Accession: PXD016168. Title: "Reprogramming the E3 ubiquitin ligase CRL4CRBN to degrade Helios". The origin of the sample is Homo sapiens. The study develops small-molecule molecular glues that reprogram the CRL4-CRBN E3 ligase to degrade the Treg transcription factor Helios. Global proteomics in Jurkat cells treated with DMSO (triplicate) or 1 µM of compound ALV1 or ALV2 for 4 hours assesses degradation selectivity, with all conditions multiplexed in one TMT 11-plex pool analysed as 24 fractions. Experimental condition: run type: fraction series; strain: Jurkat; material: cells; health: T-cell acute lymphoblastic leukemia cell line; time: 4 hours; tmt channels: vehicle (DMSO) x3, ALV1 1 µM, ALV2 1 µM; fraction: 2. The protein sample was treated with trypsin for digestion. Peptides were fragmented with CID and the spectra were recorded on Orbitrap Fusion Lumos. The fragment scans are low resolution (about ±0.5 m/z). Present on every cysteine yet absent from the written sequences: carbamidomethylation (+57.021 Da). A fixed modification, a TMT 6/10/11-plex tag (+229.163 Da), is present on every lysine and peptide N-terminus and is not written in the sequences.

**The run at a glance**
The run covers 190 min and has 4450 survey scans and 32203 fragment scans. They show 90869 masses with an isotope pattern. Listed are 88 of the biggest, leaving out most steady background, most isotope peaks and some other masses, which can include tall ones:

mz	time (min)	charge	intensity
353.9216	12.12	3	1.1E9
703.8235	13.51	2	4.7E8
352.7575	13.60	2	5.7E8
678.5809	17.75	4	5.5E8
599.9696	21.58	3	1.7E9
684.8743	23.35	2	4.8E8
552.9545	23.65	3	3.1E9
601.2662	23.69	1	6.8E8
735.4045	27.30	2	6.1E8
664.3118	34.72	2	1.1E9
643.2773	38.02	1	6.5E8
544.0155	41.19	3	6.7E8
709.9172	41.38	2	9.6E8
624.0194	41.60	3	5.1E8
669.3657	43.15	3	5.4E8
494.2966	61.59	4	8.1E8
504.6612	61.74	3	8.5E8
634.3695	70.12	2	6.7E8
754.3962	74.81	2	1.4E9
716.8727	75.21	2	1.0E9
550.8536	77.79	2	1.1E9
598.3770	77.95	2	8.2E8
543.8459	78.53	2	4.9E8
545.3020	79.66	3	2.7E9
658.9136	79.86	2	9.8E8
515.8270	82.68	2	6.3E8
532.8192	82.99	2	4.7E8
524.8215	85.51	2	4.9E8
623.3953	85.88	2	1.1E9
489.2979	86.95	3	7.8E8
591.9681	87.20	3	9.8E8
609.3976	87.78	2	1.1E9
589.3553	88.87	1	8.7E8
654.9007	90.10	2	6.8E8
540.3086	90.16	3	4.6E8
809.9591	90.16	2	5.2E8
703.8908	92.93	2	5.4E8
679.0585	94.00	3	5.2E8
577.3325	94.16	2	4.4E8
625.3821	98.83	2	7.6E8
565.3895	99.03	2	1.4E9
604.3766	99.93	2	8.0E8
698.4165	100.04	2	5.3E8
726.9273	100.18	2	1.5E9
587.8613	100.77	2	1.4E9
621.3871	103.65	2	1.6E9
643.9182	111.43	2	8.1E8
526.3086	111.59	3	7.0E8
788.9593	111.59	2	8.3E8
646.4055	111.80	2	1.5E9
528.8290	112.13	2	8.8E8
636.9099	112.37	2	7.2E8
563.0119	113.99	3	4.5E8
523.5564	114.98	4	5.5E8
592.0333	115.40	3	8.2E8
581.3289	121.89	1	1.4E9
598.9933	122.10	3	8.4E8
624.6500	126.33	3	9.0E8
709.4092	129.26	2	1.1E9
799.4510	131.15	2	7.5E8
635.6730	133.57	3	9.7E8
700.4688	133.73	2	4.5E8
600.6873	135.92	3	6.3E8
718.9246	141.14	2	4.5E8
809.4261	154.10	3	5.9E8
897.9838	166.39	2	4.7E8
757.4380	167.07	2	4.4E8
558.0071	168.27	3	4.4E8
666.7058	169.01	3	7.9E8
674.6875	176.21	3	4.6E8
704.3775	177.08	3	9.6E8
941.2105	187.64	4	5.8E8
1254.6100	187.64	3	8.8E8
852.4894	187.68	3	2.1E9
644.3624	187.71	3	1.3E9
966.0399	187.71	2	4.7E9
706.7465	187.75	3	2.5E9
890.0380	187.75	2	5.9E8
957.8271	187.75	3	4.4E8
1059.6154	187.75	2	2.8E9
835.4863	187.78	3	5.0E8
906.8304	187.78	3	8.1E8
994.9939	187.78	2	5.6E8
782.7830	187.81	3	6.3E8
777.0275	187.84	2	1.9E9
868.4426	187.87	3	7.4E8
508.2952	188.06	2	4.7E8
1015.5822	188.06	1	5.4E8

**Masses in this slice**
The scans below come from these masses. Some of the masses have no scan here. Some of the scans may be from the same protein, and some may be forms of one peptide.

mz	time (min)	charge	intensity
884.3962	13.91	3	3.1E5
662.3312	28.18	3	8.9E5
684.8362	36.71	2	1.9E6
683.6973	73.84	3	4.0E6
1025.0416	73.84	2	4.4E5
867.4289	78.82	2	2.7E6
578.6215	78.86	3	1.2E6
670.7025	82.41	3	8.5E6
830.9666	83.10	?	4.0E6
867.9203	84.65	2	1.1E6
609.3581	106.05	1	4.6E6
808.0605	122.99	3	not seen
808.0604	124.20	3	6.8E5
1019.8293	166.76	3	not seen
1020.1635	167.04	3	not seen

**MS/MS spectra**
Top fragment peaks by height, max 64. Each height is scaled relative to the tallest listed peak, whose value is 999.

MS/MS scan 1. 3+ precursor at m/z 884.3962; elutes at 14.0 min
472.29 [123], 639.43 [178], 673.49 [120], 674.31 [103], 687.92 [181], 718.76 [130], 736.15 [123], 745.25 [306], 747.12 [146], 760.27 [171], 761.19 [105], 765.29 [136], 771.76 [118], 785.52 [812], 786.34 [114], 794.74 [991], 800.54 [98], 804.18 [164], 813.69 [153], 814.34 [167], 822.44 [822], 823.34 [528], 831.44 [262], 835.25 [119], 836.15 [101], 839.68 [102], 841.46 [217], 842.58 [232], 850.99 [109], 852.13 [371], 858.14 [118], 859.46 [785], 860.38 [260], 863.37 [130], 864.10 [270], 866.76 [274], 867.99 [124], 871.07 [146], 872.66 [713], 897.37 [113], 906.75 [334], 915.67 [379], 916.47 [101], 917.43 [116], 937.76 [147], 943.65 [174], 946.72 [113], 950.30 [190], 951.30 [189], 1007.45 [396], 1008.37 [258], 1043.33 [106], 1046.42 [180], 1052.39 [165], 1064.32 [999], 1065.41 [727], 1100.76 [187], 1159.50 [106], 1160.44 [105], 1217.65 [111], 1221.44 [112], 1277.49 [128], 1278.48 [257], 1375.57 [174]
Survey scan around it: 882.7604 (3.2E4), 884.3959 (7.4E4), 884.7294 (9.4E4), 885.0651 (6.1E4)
Fragment annotation:
765.29 y7
822.44 y8 +G
950.30 y10 +GA
1007.45 y11 +G
1064.32 y12 +G
1277.49 y15 +GGV
639.43 y15++
718.76 y17++ +GT
747.12 y18++ +G
897.37 y22++
946.72 y23++ +V
472.29 b4
673.49 b7 +GGS
760.27 b8 +S
859.46 b9 +V
1159.50 b13
687.92 b16++ +GGT
745.25 b18++ +GG
794.74 b19++ +V
915.67 b23++
1046.42 y12-H2O
841.46 b9-H2O
785.52 b19-H2O++
871.07 b22-H2O++
906.75 b23-H2O++
804.18 y20++ or y8-H2O
761.19 b8 M+1
823.34 y8 M+1
860.38 b9 M+1
1008.37 y11 M+1
1065.41 y12 M+1
ID: GGGAGGSSVGT(+27.99)GGGGTGGVGGGAGSEDSGDR, probability 25%; alternatively GGGAGGSSVGTGGGGT(+27.99)GGVGGGAGSEDSGDR, probability 15%; alternatively something else, probability 60%
The doubt is over which residue is modified.

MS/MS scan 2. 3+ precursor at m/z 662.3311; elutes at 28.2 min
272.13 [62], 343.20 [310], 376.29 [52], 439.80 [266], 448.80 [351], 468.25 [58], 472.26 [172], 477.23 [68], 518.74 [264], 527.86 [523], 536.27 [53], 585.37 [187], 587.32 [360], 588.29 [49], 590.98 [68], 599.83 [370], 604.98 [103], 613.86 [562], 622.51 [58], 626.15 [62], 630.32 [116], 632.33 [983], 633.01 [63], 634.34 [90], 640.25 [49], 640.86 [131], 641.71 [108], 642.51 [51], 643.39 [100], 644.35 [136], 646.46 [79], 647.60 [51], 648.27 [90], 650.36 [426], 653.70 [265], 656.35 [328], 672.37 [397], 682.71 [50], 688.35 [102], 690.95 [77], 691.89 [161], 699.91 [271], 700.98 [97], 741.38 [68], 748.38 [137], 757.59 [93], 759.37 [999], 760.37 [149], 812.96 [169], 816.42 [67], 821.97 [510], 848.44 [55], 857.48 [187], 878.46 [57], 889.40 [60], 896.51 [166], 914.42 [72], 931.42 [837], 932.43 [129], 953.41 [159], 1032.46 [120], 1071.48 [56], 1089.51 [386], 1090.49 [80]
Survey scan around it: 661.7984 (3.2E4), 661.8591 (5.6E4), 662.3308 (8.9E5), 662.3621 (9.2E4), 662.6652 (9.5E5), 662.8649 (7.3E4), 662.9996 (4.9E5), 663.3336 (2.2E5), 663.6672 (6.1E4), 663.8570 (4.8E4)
Fragment annotation:
272.13 y2 +PR
672.37 y6
896.51 y8 +HS
448.80 y8++
953.41 y9 +G
477.23 y9++
527.86 y10++ +T
699.91 y14++
587.32 b3 +LED
688.35 b4 +T
816.42 b6 +AG
931.42 b7 +D
1032.46 b8 +T
1089.51 b9 +G
857.48 b15++
878.46 y8-H2O
439.80 y8-H2O++
468.25 y9-H2O++
518.74 y10-H2O++
640.25 y13-H2O++
690.95 y14-H2O++
1071.48 b9-H2O
536.27 b9-H2O++
648.27 b11-H2O++
691.89 b12-H2O++
848.44 b15-H2O++
343.20 y3 or b1
472.26 y4 or b2
585.37 y5 or y11++
604.98 b10-H2O++ or y12-H2O++
613.86 y12++ or b10++
748.38 b13-H2O++ or y15-H2O++
757.59 b13++ or y15++
759.37 y7 or b5
812.96 b14-H2O++ or y16-H2O++
821.97 y16++ or b14++
656.35 precursor-H2O+++
588.29 b3 M+1
932.43 b7 M+1
1090.49 b9 M+1
ID: LEDTAGDTGHSSLEAPR, probability 99%

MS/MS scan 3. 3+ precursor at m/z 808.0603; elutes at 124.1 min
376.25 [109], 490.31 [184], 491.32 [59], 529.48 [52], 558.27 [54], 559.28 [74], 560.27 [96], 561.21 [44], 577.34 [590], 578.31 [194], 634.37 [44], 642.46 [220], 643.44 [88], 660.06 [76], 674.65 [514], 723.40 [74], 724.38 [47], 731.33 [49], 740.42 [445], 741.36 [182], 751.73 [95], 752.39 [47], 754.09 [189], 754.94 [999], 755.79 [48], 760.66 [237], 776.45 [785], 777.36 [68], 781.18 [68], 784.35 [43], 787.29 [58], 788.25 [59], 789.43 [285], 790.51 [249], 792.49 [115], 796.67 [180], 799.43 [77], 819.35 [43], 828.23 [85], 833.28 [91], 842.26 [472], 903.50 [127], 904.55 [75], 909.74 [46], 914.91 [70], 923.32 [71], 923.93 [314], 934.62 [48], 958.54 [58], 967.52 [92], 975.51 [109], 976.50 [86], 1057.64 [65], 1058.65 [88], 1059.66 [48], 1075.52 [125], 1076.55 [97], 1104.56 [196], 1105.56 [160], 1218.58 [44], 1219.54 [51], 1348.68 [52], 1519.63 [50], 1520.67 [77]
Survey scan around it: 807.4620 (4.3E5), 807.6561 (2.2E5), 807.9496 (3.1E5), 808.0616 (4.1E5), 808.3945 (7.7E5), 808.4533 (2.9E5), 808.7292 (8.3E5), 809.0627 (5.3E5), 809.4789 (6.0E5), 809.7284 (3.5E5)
Fragment annotation:
376.25 y1 +K
490.31 y2 +N
577.34 y3 +S
740.42 y4 +Y
903.50 y5 +Y
1075.52 y7 +GD
660.06 y9++ +NE
642.46 b4
789.43 b5 +M(+15.99)
975.51 b6 +W
1104.56 b7 +E
1218.58 b8 +N
674.65 b9++ +E
1519.63 b11 +GD
760.66 b11++
842.26 b12++ +Y
923.32 b13++ +Y
559.28 y3-H2O
560.27 y3-NH3
723.40 y4-NH3
491.32 y2 M+1
561.21 y3-NH3 M+1
578.31 y3 M+1
643.44 b4 M+1
741.36 y4 M+1
904.55 y5 M+1
976.50 b6 M+1
1076.55 y7 M+1
1105.56 b7 M+1
ID: VEAIM(+15.99)WENEGDYYSNK, probability 99%

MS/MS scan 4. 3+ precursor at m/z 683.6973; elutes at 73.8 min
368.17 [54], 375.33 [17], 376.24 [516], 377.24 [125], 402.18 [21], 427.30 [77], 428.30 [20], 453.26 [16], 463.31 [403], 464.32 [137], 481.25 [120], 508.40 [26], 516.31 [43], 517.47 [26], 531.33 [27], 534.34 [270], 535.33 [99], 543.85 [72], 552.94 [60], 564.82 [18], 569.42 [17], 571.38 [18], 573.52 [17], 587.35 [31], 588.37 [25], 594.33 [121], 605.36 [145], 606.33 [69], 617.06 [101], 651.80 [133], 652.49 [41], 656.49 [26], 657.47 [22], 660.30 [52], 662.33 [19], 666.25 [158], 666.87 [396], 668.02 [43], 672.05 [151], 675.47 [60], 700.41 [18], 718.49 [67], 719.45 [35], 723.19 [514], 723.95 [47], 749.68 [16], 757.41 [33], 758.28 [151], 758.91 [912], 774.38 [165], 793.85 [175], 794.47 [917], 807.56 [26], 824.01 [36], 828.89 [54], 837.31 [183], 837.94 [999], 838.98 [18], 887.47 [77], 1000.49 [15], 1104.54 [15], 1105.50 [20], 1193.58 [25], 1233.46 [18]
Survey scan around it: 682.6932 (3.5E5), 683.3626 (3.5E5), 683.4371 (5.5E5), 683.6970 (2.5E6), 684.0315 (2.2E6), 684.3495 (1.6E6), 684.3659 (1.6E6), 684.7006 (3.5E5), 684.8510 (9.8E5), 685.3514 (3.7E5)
Fragment annotation:
376.24 y1 +K
463.31 y2 +S
534.34 y3 +A
605.36 y4 +A
718.49 y5 +L
1104.54 b8
552.94 b8++
617.06 b9++ +Q
666.25 b10++ +V
723.19 b11++ +L
758.28 b12++ +A
793.85 b13++ +A
516.31 y3-H2O
587.35 y4-H2O
543.85 b8-H2O++
377.24 y1 M+1
464.32 y2 M+1
535.33 y3 M+1
606.33 y4 M+1
719.45 y5 M+1
ID: EEEGEETAQVLAASK, probability 99%

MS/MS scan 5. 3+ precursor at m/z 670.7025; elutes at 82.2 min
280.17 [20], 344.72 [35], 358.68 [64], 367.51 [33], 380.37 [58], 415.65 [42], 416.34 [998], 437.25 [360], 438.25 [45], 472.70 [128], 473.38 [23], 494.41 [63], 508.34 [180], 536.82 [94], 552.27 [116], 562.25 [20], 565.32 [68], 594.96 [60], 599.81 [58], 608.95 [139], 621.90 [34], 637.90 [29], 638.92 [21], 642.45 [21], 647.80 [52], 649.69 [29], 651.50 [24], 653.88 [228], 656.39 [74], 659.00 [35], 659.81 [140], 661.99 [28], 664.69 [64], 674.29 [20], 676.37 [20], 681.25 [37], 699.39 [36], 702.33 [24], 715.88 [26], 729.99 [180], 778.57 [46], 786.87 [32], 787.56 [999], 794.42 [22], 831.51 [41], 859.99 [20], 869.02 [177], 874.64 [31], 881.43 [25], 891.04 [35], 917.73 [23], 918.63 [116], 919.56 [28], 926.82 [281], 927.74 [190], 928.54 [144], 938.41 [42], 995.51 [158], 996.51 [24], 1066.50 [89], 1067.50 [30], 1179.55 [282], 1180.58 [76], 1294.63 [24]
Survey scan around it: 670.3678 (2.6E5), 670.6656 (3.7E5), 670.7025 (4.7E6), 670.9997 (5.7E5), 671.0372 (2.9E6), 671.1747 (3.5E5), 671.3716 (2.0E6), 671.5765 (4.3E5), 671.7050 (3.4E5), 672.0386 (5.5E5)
Fragment annotation:
437.25 y3 +YVR
552.27 y4 +D
681.25 y5 +E
794.42 y6 +L
881.43 y7 +S
938.41 y8 +G
995.51 y9 +G
1066.50 y10 +A
1179.55 y11 +L
1294.63 y12 +D
647.80 y12++
831.51 b3 +KED
416.34 b3++
472.70 b4++ +L
508.34 b5++ +A
536.82 b6++ +G
565.32 b7++ +G
608.95 b8++ +S
729.99 b10++ +LE
787.56 b11++ +D
869.02 b12++ +Y
918.63 b13++ +V
699.39 b2-NH3
656.39 b9-H2O++
438.25 y3 M+1
996.51 y9 M+1
1067.50 y10 M+1
1180.58 y11 M+1
ID: KEDLAGGSLEDYVR, probability 99%

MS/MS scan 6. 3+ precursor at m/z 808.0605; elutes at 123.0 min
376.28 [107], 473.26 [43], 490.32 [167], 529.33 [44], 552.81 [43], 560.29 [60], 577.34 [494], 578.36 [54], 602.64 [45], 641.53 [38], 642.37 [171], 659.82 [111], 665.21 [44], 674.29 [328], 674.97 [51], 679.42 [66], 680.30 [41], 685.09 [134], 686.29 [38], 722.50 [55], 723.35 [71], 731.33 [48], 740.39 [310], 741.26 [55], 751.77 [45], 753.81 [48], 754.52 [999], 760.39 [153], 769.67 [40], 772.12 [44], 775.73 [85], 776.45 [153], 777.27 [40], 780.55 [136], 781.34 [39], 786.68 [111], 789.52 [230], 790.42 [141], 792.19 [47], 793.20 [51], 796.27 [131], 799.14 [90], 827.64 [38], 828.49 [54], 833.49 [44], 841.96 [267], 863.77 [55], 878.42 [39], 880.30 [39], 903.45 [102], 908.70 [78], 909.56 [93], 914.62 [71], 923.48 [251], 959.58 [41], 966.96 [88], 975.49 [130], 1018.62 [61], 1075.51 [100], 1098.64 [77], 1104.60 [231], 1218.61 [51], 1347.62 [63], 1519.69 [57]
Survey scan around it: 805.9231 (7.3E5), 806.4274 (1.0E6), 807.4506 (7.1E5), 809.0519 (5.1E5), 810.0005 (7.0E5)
The same precursor as scan 3. Shared peaks include that scan's b13++, y1, y2, y3, y4, y5, y7 and y9++.
Fragment annotation:
376.28 y1 +K
490.32 y2 +N
577.34 y3 +S
740.39 y4 +Y
903.45 y5 +Y
1018.62 y6 +D
1075.51 y7 +G
659.82 y9++ +NE
529.33 b3 +VEA
642.37 b4 +I
789.52 b5 +M(+15.99)
975.49 b6 +W
1104.60 b7 +E
1218.61 b8 +N
1347.62 b9 +E
674.29 b9++
1519.69 b11 +GD
760.39 b11++
841.96 b12++ +Y
923.48 b13++ +Y
966.96 b14++ +S
473.26 y2-NH3
560.29 y3-NH3
723.35 y4-NH3
578.36 y3 M+1
741.26 y4 M+1
790.42 b5 M+1
ID: VEAIM(+15.99)WENEGDYYSNK, probability 99%

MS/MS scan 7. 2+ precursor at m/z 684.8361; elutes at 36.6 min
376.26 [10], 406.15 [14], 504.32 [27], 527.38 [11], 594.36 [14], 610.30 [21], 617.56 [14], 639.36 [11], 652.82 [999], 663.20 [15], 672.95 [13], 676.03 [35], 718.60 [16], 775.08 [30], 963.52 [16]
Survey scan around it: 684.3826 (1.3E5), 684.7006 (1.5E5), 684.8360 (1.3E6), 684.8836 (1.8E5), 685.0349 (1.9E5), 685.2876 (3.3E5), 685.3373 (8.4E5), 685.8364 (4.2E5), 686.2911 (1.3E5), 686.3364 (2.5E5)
Fragment annotation:
406.15 y3 +ACR
963.52 b6
676.03 precursor-H2O++
ID: ALLM(+15.99)CEACR, probability 90%

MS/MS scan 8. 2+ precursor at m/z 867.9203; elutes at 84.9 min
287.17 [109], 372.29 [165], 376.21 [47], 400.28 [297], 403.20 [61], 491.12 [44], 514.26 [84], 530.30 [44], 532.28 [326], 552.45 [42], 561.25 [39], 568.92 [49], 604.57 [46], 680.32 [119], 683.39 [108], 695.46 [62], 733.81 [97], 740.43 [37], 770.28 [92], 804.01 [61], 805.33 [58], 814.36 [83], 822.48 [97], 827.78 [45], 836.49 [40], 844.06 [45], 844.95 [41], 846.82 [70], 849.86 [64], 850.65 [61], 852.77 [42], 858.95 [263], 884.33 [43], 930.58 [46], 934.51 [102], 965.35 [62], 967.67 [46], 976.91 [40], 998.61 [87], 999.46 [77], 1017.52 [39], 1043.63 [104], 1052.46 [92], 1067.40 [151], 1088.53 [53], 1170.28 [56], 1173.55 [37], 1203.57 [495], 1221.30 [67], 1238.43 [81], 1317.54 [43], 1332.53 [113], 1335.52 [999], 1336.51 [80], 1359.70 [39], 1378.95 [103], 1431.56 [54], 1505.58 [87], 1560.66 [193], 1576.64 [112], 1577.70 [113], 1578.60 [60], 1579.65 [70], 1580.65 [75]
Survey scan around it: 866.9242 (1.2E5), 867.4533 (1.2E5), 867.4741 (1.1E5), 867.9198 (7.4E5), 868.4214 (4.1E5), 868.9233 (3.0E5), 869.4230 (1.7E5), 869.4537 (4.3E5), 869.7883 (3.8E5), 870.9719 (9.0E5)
Fragment annotation:
403.20 y3 +VQ(+0.98)R
532.28 y4 +E
805.33 y7 +SAD
965.35 y8 +C
1052.46 y9 +S
1238.43 y10 +W
1335.52 y11 +P
287.17 b1 +G
400.28 b2 +L
683.39 b4 +PW
770.28 b5 +S
930.58 b6 +C
1017.52 b7 +S
1088.53 b8 +A
1203.57 b9 +D
1332.53 b10 +E
1560.66 b12 +VQ(+0.98)
514.26 y4-H2O
1317.54 y11-H2O
372.29 a2
858.95 precursor-H2O++
1336.51 y11 M+1
ID: GLPWSCSADEVQ(+0.98)R, probability 99%

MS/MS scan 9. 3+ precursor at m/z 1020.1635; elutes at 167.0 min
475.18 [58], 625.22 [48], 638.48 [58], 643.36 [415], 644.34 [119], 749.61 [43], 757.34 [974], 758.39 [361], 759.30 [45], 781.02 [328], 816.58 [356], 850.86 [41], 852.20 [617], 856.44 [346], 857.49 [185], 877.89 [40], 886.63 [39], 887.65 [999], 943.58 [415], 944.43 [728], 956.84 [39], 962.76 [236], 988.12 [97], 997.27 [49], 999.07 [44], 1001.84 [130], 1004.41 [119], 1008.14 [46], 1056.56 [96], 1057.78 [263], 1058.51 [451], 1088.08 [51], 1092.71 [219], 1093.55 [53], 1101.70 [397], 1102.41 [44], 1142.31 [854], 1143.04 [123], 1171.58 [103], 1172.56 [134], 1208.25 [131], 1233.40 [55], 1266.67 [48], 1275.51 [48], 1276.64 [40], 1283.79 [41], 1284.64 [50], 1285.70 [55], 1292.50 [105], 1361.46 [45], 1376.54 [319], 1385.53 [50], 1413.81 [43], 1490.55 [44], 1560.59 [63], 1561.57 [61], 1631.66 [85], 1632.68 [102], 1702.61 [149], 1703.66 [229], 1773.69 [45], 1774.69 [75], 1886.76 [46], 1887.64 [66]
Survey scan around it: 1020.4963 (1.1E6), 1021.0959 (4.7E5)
Fragment annotation:
475.18 y5
643.36 y7 +PA
757.34 y8 +N
856.44 y9 +V
943.58 y10 +S
1056.56 y11 +L
1171.58 y12 +D
1284.64 y13 +L
749.61 y16++ +AAA
1361.46 b9
1560.59 b11 +QA
781.02 b11++
1631.66 b12 +A
816.58 b12++
1702.61 b13 +A
852.20 b13++
1773.69 b14 +A
887.65 b14++
1886.76 b15 +L
944.43 b15++
1001.84 b16++ +D
1057.78 b17++ +L
1101.70 b18++ +S
1208.25 b20++ +VN
1292.50 b22++ +PA
1413.81 b25++ +SVG
1266.67 y13-H2O
1092.71 b18-H2O++
1142.31 b19-H2O++
644.34 y7 M+1
758.39 y8 M+1
857.49 y9 M+1
1561.57 b11 M+1
1632.68 b12 M+1
1887.64 b15 M+1
ID: LEEEDEEEEQAAAALDLSVNPASVGGR isolated at M+1, probability 80%; alternatively LEEEDEEEEQ(+0.98)AAAALDLSVNPASVGGR, probability 10%
Deamidation and a 13C precursor both add about 1 Da.

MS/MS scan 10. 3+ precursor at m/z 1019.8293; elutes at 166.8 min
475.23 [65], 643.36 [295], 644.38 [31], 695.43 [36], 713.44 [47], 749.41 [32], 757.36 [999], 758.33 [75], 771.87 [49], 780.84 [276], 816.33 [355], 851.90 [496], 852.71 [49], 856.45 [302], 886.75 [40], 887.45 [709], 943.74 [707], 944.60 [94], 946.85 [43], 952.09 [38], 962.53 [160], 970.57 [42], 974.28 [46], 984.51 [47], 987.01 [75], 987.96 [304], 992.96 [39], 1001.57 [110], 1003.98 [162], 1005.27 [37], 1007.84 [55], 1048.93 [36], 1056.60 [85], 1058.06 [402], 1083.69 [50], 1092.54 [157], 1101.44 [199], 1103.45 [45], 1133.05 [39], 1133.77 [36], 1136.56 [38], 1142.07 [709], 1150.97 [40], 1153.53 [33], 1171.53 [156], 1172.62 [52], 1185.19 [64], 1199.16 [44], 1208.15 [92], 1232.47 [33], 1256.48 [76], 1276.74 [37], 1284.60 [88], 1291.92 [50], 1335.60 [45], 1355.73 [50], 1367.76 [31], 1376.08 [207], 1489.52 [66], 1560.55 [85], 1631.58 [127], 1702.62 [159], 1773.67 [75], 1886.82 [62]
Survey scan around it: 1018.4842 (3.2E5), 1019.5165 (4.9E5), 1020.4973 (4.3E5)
Fragment annotation:
475.23 y5
643.36 y7 +PA
757.36 y8 +N
856.45 y9 +V
1056.60 y11 +LS
1171.53 y12 +D
1284.60 y13 +L
1355.73 y14 +A
749.41 y16++ +AA
974.28 b6
1103.45 b7 +E
1232.47 b8 +E
1489.52 b10 +EQ
1560.55 b11 +A
780.84 b11++
1631.58 b12 +A
816.33 b12++
1702.62 b13 +A
851.90 b13++
1773.67 b14 +A
887.45 b14++
1886.82 b15 +L
1001.57 b16++ +D
1058.06 b17++ +L
1101.44 b18++ +S
1150.97 b19++ +V
1208.15 b20++ +N
1256.48 b21++ +P
1335.60 b23++ +AS
1153.53 y12-H2O
1048.93 b17-H2O++
1092.54 b18-H2O++
1142.07 b19-H2O++
1199.16 b20-H2O++
1376.08 b24-H2O++
943.74 b15++ or y10
644.38 y7 M+1
758.33 y8 M+1
1172.62 y12 M+1
ID: LEEEDEEEEQAAAALDLSVNPASVGGR, probability 99%

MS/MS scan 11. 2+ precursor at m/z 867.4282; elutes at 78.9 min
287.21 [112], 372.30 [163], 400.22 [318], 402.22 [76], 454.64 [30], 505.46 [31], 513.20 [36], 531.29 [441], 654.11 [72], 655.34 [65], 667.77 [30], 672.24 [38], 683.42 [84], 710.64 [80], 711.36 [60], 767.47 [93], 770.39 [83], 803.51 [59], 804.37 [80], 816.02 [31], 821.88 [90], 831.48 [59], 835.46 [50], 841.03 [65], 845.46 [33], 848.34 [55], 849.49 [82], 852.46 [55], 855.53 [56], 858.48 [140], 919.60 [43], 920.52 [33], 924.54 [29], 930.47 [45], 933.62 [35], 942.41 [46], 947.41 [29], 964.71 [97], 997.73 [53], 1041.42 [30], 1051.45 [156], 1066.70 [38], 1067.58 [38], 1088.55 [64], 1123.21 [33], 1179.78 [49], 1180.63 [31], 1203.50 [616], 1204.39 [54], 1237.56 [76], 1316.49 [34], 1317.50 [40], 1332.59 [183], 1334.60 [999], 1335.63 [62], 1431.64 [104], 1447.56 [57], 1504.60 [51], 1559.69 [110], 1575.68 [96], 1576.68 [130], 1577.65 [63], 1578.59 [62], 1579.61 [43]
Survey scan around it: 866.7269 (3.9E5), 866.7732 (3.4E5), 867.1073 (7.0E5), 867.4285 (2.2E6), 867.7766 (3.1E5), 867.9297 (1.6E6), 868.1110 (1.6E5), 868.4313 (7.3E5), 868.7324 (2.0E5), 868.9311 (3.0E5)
Compared with scan 8, this peptide measures about 0.98 Da lighter. Shared peaks include that scan's b1, b2, b4, b5, b6, b8, b9 and b10.
Fragment annotation:
402.22 y3 +VQR
531.29 y4 +E
804.37 y7 +SAD
1051.45 y9 +SC
1237.56 y10 +W
1334.60 y11 +P
667.77 y11++
1447.56 y12 +L
287.21 b1 +G
400.22 b2 +L
683.42 b4 +PW
770.39 b5 +S
930.47 b6 +C
1088.55 b8 +SA
1203.50 b9 +D
1332.59 b10 +E
1431.64 b11 +V
1559.69 b12 +Q
513.20 y4-H2O
947.41 y8-NH3
1316.49 y11-H2O
1317.50 y11-NH3
372.30 a2
858.48 precursor-H2O++
1204.39 b9 M+1
1335.63 y11 M+1
ID: GLPWSCSADEVQR, probability 99%

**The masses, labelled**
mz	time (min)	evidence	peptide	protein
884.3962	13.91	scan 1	GGGAGGSSVGT(+27.99)GGGGTGGVGGGAGSEDSGDR (only a guess)	RING1, if the peptide is right
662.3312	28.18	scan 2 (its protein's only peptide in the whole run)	LEDTAGDTGHSSLEAPR	CTIF (rests on one peptide)
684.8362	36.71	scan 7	ALLM(+15.99)CEACR	RFC3
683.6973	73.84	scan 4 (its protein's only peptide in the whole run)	EEEGEETAQVLAASK	MINDY2 (rests on one peptide)
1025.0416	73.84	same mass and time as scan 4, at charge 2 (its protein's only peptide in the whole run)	EEEGEETAQVLAASK	MINDY2 (rests on one peptide)
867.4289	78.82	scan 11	GLPWSCSADEVQR	HNRNPH1
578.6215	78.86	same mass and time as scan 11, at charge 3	GLPWSCSADEVQR	HNRNPH1
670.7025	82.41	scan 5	KEDLAGGSLEDYVR	GIMAP6
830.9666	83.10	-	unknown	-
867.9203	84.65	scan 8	GLPWSCSADEVQ(+0.98)R	HNRNPH1
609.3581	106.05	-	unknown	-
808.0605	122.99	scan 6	VEAIM(+15.99)WENEGDYYSNK	GIMAP6
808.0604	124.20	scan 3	VEAIM(+15.99)WENEGDYYSNK	GIMAP6
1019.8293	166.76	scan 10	LEEEDEEEEQAAAALDLSVNPASVGGR	KDM4A
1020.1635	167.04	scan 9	LEEEDEEEEQAAAALDLSVNPASVGGR isolated at M+1 (uncertain)	KDM4A

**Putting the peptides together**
- Scans 3, 5 and 6: 2 peptides of GTPase IMAP family member 6 (GIMAP6, Q6P9H5). These scans cover residues 165-178 and 219-234 of its 292 residues.